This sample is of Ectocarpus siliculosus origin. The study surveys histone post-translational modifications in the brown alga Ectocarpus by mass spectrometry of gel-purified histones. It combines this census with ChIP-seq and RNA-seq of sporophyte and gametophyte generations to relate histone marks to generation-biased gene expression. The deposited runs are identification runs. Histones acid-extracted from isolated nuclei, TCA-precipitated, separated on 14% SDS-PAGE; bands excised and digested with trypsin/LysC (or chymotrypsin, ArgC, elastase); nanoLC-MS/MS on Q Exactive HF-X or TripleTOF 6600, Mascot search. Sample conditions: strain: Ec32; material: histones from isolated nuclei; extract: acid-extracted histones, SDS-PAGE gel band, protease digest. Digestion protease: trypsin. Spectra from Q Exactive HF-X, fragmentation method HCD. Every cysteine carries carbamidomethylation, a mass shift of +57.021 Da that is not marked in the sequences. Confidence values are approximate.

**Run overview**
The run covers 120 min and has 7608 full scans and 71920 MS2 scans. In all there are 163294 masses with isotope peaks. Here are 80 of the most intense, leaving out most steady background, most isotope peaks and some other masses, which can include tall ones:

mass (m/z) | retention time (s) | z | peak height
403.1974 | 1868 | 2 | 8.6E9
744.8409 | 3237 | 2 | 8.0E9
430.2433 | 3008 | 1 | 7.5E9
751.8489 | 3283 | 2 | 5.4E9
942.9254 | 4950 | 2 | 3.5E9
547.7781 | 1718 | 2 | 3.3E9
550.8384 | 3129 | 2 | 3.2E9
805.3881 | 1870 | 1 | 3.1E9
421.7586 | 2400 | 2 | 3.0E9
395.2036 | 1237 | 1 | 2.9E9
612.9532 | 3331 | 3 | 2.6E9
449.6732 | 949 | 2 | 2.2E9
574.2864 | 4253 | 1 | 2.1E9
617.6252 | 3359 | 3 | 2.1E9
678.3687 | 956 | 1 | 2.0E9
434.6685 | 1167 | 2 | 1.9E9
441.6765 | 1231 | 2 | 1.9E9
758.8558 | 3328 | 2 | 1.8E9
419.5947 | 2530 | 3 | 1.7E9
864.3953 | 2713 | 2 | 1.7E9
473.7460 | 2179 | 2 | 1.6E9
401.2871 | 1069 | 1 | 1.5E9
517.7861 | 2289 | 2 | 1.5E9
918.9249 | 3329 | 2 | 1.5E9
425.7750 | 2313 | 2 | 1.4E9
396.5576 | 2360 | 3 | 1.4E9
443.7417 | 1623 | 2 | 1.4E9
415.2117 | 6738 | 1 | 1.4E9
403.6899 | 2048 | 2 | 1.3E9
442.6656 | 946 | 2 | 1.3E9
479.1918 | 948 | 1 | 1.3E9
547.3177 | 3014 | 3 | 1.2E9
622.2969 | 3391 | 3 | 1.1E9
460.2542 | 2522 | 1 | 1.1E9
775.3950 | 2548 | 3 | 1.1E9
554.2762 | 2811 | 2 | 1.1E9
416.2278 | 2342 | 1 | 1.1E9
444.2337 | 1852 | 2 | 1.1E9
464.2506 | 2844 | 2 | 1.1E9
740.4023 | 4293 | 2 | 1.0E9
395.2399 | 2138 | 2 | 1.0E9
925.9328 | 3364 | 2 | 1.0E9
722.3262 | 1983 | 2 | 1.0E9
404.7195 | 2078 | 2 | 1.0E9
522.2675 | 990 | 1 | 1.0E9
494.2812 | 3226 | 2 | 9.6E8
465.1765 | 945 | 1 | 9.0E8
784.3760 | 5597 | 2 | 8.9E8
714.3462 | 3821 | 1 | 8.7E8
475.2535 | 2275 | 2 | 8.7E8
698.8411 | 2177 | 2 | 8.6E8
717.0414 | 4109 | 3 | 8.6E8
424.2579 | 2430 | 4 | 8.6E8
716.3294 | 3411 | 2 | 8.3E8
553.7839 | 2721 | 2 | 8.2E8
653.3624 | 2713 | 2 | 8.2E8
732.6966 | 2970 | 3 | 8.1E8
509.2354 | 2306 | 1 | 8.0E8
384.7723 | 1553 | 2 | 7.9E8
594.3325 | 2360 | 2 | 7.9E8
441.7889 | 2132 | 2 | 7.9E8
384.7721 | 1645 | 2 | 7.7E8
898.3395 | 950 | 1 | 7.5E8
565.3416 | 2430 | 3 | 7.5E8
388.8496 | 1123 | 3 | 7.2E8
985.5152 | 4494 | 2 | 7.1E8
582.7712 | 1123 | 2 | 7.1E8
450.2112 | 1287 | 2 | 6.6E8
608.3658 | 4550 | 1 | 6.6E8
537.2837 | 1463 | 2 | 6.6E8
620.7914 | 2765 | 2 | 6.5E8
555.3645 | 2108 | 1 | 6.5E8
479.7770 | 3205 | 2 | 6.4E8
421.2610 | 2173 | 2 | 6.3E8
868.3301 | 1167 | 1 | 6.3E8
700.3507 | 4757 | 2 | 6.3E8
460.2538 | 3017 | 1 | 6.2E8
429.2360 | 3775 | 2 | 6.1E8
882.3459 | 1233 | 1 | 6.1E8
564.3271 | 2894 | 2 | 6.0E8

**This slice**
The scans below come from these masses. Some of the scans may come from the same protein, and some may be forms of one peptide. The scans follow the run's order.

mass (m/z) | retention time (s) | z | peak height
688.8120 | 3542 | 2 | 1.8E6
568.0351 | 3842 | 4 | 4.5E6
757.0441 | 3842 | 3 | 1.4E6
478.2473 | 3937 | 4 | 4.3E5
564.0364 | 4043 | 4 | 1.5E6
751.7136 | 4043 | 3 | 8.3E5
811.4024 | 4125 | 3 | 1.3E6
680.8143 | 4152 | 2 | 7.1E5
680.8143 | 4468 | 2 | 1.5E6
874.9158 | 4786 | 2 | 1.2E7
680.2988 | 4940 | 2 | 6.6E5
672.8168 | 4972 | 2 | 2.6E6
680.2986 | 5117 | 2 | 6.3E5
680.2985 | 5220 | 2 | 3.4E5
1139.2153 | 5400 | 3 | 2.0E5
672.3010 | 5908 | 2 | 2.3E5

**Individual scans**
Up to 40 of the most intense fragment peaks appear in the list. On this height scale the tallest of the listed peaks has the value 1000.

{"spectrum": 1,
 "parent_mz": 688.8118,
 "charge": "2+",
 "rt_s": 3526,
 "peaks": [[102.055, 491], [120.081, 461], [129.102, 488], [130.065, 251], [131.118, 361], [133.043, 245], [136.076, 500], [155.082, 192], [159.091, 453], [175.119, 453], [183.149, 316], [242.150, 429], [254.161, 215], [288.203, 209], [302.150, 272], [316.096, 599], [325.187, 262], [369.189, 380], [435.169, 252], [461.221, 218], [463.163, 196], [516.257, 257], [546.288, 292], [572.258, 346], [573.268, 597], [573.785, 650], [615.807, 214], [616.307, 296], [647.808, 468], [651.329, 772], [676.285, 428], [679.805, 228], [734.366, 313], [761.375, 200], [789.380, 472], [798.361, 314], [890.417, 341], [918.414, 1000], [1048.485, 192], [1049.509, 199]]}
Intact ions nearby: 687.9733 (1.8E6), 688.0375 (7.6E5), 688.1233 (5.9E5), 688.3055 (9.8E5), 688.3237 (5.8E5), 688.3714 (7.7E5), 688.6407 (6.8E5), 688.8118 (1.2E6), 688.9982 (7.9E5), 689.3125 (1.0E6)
Top candidate: QGM[Oxidation]FVM[Oxidation]PFMTR
Match probability: 0.90
Runners-up: none
Peak labels:
- y1, 175.119
- y5, 651.329
- y6, 798.361
- y6-CH4SO, 734.366
- b3-NH3, 316.096
- b4-NH3, 463.163
- p-H2O^2+, 679.805
- imm(F), 120.081

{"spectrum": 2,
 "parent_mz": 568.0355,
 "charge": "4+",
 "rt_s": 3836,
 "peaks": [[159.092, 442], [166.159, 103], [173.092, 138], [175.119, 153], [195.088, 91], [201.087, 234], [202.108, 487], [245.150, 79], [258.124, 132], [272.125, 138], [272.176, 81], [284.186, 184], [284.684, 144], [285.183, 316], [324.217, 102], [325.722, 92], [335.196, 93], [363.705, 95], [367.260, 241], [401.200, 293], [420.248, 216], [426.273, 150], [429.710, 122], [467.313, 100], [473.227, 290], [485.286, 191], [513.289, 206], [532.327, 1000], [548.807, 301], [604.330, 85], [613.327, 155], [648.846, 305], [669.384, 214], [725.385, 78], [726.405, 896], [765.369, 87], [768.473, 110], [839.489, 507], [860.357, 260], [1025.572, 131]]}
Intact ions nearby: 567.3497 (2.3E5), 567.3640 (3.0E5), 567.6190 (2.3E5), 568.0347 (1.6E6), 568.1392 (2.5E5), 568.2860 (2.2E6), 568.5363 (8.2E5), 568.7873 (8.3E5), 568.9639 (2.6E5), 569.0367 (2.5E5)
Top candidate: SGPM[Oxidation]NKGDGIAEAWLGHPIFR
Match probability: 0.99
Runners-up: none
Peak labels:
- y1, 175.119
- y4, 532.327
- y5, 669.384
- y5^2+, 335.196
- y6, 726.405
- y6^2+, 363.705
- y7, 839.489
- y7^2+, 420.248
- y8, 1025.572
- y8^2+, 513.289
- y9^2+, 548.807
- y10^2+, 613.327
- y11^2+, 648.846
- b9, 860.357
- y13-NH3^2+, 725.385
- AE-CO internal, 173.092
- GH internal, 195.088
- AE internal, 201.087
- AW internal, 258.124
- AEA internal, 272.125
- imm(W), 159.092

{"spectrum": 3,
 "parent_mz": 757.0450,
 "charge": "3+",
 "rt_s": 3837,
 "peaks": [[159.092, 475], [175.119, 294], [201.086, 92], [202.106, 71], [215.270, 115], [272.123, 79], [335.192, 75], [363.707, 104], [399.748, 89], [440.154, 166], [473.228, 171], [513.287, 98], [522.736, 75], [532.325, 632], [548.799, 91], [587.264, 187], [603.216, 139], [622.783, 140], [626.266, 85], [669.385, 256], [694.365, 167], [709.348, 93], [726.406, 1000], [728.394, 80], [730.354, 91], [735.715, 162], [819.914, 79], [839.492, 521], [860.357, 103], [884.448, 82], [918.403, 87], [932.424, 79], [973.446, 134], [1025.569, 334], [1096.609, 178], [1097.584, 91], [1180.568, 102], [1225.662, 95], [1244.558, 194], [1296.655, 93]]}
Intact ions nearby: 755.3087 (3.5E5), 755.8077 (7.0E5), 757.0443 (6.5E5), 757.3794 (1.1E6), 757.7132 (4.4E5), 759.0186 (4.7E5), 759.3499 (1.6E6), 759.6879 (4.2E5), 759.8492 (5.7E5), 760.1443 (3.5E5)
Same neutral mass as scan 2, at another charge and at about the same time. The peaks in common include scan 2's y4, y5, y5^2+, y6, y6^2+, y7, y8 and y8^2+.
Top candidate: SGPM[Oxidation]NKGDGIAEAWLGHPIFR
Match probability: 0.99
Runners-up: none
Peak labels:
- y1, 175.119
- y4, 532.325
- y5, 669.385
- y5^2+, 335.192
- y6, 726.406
- y6^2+, 363.707
- y7, 839.492
- y8, 1025.569
- y8^2+, 513.287
- y9, 1096.609
- y10, 1225.662
- b9, 860.357
- b10, 973.446
- b11^2+, 522.736
- b12^2+, 587.264
- b13, 1244.558
- b13^2+, 622.783
- b13-CH4SO, 1180.568
- p-CH4SO^3+, 735.715
- AE internal, 201.086
- AEA internal, 272.123
- imm(W), 159.092

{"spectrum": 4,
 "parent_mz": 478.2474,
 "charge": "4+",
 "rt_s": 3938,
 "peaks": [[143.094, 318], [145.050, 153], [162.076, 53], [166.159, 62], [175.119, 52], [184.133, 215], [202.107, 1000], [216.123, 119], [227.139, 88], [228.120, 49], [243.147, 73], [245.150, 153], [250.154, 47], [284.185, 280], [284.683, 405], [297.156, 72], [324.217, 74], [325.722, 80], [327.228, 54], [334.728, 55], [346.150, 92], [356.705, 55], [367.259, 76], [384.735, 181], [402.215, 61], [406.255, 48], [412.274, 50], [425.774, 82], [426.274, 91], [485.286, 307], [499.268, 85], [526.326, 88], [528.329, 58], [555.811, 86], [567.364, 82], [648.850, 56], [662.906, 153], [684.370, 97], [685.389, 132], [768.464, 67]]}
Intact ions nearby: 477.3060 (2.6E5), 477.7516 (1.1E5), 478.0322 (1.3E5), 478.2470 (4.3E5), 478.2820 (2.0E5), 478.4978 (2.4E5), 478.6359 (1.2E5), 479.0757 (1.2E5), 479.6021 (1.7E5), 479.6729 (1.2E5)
Top candidate: GDGIAEAWLGHPIFRDR
Match probability: 0.90
Runners-up: none
Peak labels:
- y1, 175.119
- y8^2+, 499.268
- y9^2+, 555.811
- y10^2+, 648.850
- y11^2+, 684.370

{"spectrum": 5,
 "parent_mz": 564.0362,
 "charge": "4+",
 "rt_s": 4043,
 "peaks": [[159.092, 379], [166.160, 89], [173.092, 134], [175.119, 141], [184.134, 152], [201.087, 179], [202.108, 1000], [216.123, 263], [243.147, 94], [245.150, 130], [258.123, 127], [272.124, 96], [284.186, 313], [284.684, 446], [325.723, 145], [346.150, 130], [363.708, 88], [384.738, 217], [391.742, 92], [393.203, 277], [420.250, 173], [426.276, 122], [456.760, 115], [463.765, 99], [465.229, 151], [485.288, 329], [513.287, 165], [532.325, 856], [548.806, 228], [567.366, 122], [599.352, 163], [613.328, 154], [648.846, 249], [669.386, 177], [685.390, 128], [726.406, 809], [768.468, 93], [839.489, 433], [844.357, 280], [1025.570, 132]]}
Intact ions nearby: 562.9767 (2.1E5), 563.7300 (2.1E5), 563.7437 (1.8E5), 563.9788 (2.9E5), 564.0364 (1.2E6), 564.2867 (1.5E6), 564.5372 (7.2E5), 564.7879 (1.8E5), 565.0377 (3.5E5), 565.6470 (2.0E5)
Compared with scan 2, this peptide measures about 16.00 Da lighter. Recurring here: scan 2's y6^2+, y7, y7^2+, y8, y8^2+, y9^2+, y10^2+ and y11^2+. Shifted by that mass: that scan's b9 to 844.357.
Top candidate: SGPMNKGDGIAEAWLGHPIFR
Match probability: 0.99
Runners-up: none
Peak labels:
- y1, 175.119
- y4, 532.325
- y5, 669.386
- y6, 726.406
- y6^2+, 363.708
- y7, 839.489
- y7^2+, 420.250
- y8, 1025.570
- y8^2+, 513.287
- y9^2+, 548.806
- y10^2+, 613.328
- y11^2+, 648.846
- b9, 844.357
- AE-CO internal, 173.092
- AE internal, 201.087
- NK internal, 243.147
- AW internal, 258.123
- AEA internal, 272.124
- imm(W), 159.092

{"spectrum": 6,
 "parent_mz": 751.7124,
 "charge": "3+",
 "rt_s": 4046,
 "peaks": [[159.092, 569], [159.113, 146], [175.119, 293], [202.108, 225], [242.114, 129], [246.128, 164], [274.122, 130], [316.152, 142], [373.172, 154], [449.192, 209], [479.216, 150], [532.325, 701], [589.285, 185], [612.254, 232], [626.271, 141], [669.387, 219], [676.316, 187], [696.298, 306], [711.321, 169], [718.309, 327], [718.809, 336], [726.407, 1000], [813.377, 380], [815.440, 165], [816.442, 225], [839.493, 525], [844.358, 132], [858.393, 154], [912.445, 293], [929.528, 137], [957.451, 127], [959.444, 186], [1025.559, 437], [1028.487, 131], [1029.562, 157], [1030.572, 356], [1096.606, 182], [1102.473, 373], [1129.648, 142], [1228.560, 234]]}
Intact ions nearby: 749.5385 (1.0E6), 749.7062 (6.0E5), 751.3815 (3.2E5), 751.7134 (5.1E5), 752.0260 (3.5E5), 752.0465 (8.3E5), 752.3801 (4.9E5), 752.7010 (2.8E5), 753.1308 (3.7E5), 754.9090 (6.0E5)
The same neutral mass as scan 5, in a different charge state and at about the same time. Recurring here: that scan's b9, y1, y4, y5, y6, y7 and y8.
Top candidate: SGPMNKGDGIAEAWLGHPIFR
Match probability: 0.99
Runners-up: none
Peak labels:
- y1, 175.119
- y4, 532.325
- y5, 669.387
- y6, 726.407
- y7, 839.493
- y8, 1025.559
- y9, 1096.606
- b3, 242.114
- b9, 844.358
- b10, 957.451
- b11, 1028.487
- b13, 1228.560
- imm(W), 159.092

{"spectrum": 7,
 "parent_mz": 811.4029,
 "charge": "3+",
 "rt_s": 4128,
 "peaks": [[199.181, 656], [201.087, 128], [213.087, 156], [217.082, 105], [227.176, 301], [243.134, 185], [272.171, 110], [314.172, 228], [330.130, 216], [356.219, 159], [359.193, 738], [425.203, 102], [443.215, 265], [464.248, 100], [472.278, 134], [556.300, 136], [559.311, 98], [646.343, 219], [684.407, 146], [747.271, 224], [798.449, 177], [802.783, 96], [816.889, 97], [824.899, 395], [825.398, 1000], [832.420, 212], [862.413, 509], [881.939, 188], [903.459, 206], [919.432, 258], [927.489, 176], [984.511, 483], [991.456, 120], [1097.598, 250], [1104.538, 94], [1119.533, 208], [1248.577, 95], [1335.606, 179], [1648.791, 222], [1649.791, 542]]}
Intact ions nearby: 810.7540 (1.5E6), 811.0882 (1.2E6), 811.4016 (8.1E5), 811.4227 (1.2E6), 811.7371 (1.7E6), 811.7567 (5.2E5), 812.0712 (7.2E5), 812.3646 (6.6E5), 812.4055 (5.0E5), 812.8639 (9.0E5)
Top candidate: RVEVSLNEGLSESEAWSSLPDK
Match probability: 0.99
Runners-up: none
Peak labels:
- y3, 359.193
- y4, 472.278
- y5, 559.311
- y6, 646.343
- y7, 832.420
- y8, 903.459
- y10, 1119.533
- y11, 1248.577
- y12, 1335.606
- b6, 684.407
- b7, 798.449
- b8, 927.489
- b8^2+, 464.248
- b9, 984.511
- b10, 1097.598

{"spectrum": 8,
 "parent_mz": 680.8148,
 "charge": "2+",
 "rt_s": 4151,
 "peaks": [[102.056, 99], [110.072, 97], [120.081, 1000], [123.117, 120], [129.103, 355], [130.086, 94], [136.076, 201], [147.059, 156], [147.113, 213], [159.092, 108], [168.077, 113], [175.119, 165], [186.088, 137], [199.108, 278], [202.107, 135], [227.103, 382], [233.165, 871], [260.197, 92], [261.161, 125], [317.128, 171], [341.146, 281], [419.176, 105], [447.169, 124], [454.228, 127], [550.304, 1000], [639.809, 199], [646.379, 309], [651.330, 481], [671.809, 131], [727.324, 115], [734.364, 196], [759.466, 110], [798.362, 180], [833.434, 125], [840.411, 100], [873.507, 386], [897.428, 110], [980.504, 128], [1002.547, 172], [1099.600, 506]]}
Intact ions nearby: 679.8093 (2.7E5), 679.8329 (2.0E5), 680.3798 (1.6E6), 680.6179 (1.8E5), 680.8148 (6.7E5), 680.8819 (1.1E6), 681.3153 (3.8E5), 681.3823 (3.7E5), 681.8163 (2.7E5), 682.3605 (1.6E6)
Relative to scan 1, the neutral mass is about 15.99 Da lighter. Shared peaks include scan 1's y1, y5 and y6.
Top candidate: QGMFVM[Oxidation]PFMTR
Match probability: 0.99
Runners-up: none
Peak labels:
- y1, 175.119
- y5, 651.330
- y6, 798.362
- y7, 897.428
- b2, 186.088
- b3, 317.128
- y6-CH4SO, 734.364
- y7-CH4SO, 833.434
- y8-CH4SO, 980.504
- b2-H2O, 168.077
- b4-NH3, 447.169
- p-H2O^2+, 671.809
- imm(F), 120.081
Probable second peptide in the scan: FIPENISGEILK [z=2] - y1 147.113, y2 260.197, b2 261.161, y6 646.379, y7 759.466, y8 873.507, y9 1002.547, y10 1099.600

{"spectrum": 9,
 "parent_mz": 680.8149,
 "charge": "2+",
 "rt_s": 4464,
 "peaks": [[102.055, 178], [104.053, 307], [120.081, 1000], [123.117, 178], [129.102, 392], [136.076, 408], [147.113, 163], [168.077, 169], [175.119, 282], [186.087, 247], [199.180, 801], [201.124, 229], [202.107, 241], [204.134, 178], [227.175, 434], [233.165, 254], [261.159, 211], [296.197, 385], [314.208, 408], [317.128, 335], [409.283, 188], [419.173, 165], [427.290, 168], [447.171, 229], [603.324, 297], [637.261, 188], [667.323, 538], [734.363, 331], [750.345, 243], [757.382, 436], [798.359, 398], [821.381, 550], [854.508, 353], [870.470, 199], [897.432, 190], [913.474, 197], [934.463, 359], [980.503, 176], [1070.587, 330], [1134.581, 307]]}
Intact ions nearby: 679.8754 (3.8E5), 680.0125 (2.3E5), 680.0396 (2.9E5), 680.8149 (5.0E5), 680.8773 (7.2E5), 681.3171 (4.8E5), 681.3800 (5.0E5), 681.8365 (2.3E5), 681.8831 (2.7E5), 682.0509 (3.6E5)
The same precursor as scan 8, but 5 min later. A modification may sit on another residue here, which would move the fragments between the two sites. Recurring here: that scan's b2, b3, y1, y6 and y7.
Top candidate: QGMFVMPFM[Oxidation]TR
Match probability: 0.99
Runners-up: none
Peak labels:
- y1, 175.119
- y5, 667.323
- y6, 798.359
- y7, 897.432
- b2, 186.087
- b3, 317.128
- y5-CH4SO, 603.324
- y6-CH4SO, 734.363
- y8-CH4SO, 980.503
- b2-H2O, 168.077
- b4-NH3, 447.171
- imm(M), 104.053
- imm(F), 120.081
Probable second peptide in the scan: LISLIAIEEGM[Oxidation]R [z=2] - b2 227.175, b3 314.208, b4 427.290, y5 637.261, y6 750.345, y7 821.381, y8 934.463, y10 1134.581

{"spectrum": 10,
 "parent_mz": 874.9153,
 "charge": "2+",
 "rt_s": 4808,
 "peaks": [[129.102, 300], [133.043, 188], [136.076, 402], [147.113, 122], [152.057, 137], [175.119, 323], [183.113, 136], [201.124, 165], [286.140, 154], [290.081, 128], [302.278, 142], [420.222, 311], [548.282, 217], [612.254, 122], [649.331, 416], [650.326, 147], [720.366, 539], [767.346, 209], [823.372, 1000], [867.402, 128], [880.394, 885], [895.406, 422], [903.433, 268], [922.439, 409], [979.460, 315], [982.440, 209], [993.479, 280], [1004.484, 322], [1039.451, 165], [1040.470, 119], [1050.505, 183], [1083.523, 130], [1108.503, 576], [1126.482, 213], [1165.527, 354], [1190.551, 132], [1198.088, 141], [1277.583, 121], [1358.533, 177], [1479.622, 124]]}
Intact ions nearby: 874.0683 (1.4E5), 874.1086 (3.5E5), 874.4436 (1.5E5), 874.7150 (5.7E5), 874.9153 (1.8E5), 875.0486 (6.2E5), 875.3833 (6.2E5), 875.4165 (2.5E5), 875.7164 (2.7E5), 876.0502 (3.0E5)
Top candidate: LGVSDSWTGWDIAGER
Match probability: 0.90
Runners-up: none
Peak labels:
- y1, 175.119
- y9, 1004.484
- y10, 1190.551
- y11, 1277.583
- y13, 1479.622
- b9, 903.433

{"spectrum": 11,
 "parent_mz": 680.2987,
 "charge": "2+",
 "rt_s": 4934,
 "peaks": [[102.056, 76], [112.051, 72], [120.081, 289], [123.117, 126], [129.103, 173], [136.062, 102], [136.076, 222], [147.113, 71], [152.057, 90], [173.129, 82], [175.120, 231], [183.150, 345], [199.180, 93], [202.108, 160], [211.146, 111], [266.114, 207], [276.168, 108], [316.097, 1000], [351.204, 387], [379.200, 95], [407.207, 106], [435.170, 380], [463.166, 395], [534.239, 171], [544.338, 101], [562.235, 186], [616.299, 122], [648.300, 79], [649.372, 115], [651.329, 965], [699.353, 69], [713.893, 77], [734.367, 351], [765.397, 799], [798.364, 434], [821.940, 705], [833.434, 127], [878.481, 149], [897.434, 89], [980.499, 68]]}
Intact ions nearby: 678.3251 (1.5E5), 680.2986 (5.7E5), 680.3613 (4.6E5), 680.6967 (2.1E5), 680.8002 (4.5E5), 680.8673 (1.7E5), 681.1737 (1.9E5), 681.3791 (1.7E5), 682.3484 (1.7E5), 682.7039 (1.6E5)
Compared with scan 8, the neutral mass is about 1.03 Da lighter. Recurring here: scan 8's y1, y5, y6 and y7. Moved by the same mass: that scan's b3 to 316.097.
Top candidate: [Gln->pyro-Glu]-QGM[Oxidation]FVM[Oxidation]PFMTR
Match probability: 0.99
Runners-up: none
Peak labels:
- y1, 175.120
- y2, 276.168
- y3, 407.207
- y5, 651.329
- y6, 798.364
- y7, 897.434
- b3, 316.097
- b4, 463.166
- b5, 562.235
- y6-CH4SO, 734.367
- y7-CH4SO, 833.434
- y8-CH4SO, 980.499
- a4, 435.170
- a5, 534.239
- p-CH4SO^2+, 648.300
- imm(F), 120.081

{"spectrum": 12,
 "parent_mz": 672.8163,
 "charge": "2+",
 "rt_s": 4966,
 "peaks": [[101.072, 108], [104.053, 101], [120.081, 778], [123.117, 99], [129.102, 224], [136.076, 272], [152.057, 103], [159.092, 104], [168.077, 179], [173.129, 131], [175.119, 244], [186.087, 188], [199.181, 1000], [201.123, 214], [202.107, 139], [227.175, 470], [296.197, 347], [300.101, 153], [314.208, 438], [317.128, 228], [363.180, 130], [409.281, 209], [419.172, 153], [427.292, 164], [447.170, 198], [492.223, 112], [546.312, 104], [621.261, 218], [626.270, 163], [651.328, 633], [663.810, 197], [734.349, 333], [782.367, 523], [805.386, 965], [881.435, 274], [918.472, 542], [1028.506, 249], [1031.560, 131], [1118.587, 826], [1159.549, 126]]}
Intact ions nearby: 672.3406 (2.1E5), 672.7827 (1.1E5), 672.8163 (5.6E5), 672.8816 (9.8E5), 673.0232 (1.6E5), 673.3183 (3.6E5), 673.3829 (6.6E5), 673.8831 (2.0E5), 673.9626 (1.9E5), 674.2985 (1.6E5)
Compared with scan 8, this peptide measures about 16.00 Da lighter. Shared peaks include scan 8's b2, b3, y1 and y5. Shifted by that mass: that scan's y6 to 782.367, y7 to 881.435.
Top candidate: QGMFVMPFMTR
Match probability: 0.99
Runners-up: none
Peak labels:
- y1, 175.119
- y5, 651.328
- y6, 782.367
- y7, 881.435
- y8, 1028.506
- y9, 1159.549
- b2, 186.087
- b3, 317.128
- b2-H2O, 168.077
- b3-NH3, 300.101
- b4-NH3, 447.170
- a1, 101.072
- p-H2O^2+, 663.810
- imm(M), 104.053
- imm(F), 120.081
Probable second peptide in the scan: LISLIAIEEGMR [z=2] - b2 227.175, b3 314.208, y3 363.180, b4 427.292, y4 492.223, y6 734.349, y7 805.386, y8 918.472, y9 1031.560, y10 1118.587

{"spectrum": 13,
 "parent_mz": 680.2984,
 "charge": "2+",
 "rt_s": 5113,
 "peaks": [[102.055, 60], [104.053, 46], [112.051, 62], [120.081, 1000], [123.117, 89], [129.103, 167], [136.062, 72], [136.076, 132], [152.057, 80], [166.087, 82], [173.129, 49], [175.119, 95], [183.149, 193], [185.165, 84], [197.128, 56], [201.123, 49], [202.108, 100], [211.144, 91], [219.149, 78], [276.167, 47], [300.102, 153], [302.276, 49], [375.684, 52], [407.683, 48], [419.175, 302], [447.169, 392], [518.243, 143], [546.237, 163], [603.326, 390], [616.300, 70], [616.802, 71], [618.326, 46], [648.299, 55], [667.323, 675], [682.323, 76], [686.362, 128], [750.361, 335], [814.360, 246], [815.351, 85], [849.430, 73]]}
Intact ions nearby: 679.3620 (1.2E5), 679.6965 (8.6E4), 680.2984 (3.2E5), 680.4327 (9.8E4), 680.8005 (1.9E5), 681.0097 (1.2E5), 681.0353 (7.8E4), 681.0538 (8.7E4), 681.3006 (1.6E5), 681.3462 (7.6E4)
Top candidate: [Gln->pyro-Glu]-QGMFVM[Oxidation]PFM[Oxidation]TR
Match probability: 0.99
Runners-up: none
Peak labels:
- y1, 175.119
- y2, 276.167
- y5, 667.323
- y6, 814.360
- y6^2+, 407.683
- b3, 300.102
- b4, 447.169
- b5, 546.237
- y5-CH4SO, 603.326
- y6-CH4SO, 750.361
- y6-CH4SO^2+, 375.684
- y7-CH4SO, 849.430
- a4, 419.175
- a5, 518.243
- p-CH4SO^2+, 648.299
- imm(M), 104.053
- imm(F), 120.081

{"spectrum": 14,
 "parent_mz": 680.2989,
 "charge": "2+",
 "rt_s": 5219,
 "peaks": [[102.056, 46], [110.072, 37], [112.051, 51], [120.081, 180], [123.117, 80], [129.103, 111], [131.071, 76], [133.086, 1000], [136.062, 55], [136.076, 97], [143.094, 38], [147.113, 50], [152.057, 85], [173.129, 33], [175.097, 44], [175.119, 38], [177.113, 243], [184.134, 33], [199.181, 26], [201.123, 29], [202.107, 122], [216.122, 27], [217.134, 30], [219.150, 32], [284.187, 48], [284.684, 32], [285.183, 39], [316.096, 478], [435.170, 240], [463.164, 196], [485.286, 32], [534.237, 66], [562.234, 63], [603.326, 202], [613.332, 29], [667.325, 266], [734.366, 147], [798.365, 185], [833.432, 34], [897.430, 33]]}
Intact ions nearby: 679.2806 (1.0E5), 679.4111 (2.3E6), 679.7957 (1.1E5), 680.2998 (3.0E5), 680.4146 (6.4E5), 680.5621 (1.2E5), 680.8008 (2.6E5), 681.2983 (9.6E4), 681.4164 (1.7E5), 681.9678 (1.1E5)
The same precursor as scan 11, but 5 min later. A modification may sit on another residue here, which would move the fragments between the two sites. Shared peaks include scan 11's b3, b4, b5, y1, y6 and y7.
Top candidate: [Gln->pyro-Glu]-QGM[Oxidation]FVMPFM[Oxidation]TR
Match probability: 0.98
Runners-up: none
Peak labels:
- y1, 175.119
- y5, 667.325
- y6, 798.365
- y7, 897.430
- b3, 316.096
- b4, 463.164
- b5, 562.234
- y5-CH4SO, 603.326
- y6-CH4SO, 734.366
- y7-CH4SO, 833.432
- a4, 435.170
- a5, 534.237
- imm(F), 120.081

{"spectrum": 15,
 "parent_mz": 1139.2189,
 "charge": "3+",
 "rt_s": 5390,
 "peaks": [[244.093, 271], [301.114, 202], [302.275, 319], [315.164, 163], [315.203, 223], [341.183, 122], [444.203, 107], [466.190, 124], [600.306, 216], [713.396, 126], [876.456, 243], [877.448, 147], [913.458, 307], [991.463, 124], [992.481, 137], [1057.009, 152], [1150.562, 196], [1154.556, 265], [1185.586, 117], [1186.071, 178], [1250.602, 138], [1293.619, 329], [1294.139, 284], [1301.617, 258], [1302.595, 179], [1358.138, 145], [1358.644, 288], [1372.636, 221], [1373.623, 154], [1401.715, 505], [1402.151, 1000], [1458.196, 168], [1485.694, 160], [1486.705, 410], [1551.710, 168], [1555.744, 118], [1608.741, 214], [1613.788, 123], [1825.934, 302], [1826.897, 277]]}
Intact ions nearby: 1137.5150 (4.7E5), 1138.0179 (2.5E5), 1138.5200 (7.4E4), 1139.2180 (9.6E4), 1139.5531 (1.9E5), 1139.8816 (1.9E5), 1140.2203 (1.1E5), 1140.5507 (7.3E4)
Top candidate: SLNEGLSESEAWSSLPDKLAFYDYIGNNPAK
Match probability: 0.90
Runners-up: none
Peak labels:
- y3, 315.203
- y6, 600.306
- y7, 713.396
- y8, 876.456
- y9, 991.463
- y10, 1154.556
- y11, 1301.617
- y12, 1372.636
- y16, 1825.934
- y16^2+, 913.458
- y19^2+, 1057.009
- y21^2+, 1185.586
- y23^2+, 1293.619
- y24^2+, 1358.138
- y26^2+, 1458.196
- y27^2+, 1486.705
- b3, 315.164
- b4, 444.203
- b27-NH3^2+, 1485.694
- NE internal, 244.093
- NEG internal, 301.114
- PDK internal, 341.183
- y24^2+ 13C, 1358.644

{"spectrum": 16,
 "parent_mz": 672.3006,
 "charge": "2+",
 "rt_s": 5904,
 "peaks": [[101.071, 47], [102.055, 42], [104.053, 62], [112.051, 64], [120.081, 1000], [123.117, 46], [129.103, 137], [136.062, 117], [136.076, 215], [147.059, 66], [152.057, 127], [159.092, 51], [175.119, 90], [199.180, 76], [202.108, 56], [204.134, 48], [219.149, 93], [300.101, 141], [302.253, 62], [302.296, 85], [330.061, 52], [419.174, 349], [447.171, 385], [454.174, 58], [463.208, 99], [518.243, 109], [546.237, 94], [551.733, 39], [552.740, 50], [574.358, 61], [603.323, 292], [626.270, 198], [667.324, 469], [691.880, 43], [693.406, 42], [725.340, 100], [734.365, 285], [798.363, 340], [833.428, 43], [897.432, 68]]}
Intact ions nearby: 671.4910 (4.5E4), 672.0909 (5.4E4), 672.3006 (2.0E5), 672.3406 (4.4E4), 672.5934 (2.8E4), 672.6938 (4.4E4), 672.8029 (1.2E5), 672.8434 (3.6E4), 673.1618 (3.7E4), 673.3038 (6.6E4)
Against scan 13, this peptide measures about 16.00 Da lighter. The peaks in common include scan 13's b3, b4, b5, y1 and y5. Moved by the same mass: that scan's y6 to 798.363.
Top candidate: [Gln->pyro-Glu]-QGMFVMPFM[Oxidation]TR
Match probability: 0.98
Runners-up: none
Peak labels:
- y1, 175.119
- y5, 667.324
- y6, 798.363
- y7, 897.432
- b3, 300.101
- b4, 447.171
- b5, 546.237
- y5-CH4SO, 603.323
- y6-CH4SO, 734.365
- a4, 419.174
- a5, 518.243
- imm(Q), 101.071
- imm(M), 104.053
- imm(F), 120.081

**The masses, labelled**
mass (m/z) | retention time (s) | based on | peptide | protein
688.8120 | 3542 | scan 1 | QGM[Oxidation]FVM[Oxidation]PFMTR | psbB
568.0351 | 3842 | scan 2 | SGPM[Oxidation]NKGDGIAEAWLGHPIFR | psbB
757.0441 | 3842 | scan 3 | SGPM[Oxidation]NKGDGIAEAWLGHPIFR | psbB
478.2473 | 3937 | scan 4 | GDGIAEAWLGHPIFRDR | psbB
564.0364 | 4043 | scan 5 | SGPMNKGDGIAEAWLGHPIFR | psbB
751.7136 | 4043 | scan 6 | SGPMNKGDGIAEAWLGHPIFR | psbB
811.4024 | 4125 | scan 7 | RVEVSLNEGLSESEAWSSLPDK | psbB
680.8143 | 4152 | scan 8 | QGMFVM[Oxidation]PFMTR | psbB
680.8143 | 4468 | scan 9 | QGMFVMPFM[Oxidation]TR | psbB
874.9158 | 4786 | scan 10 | LGVSDSWTGWDIAGER | psbB
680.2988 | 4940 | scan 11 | [Gln->pyro-Glu]-QGM[Oxidation]FVM[Oxidation]PFMTR | psbB
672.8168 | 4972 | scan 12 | QGMFVMPFMTR | psbB
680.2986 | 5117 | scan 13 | [Gln->pyro-Glu]-QGMFVM[Oxidation]PFM[Oxidation]TR | psbB
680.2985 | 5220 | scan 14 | [Gln->pyro-Glu]-QGM[Oxidation]FVMPFM[Oxidation]TR | psbB
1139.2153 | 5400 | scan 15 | SLNEGLSESEAWSSLPDKLAFYDYIGNNPAK | psbB
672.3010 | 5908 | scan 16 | [Gln->pyro-Glu]-QGMFVMPFM[Oxidation]TR | psbB

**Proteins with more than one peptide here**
- Scans 1, 2, 3, 4, 5, 6, 7, 8, 9, 10, 11, 12, 13, 14, 15 and 16: 6 peptides of Photosystem II CP47 reaction center protein (psbB, D1J718). These scans cover residues 58-84, 288-322 and 328-350 of its 510 residues.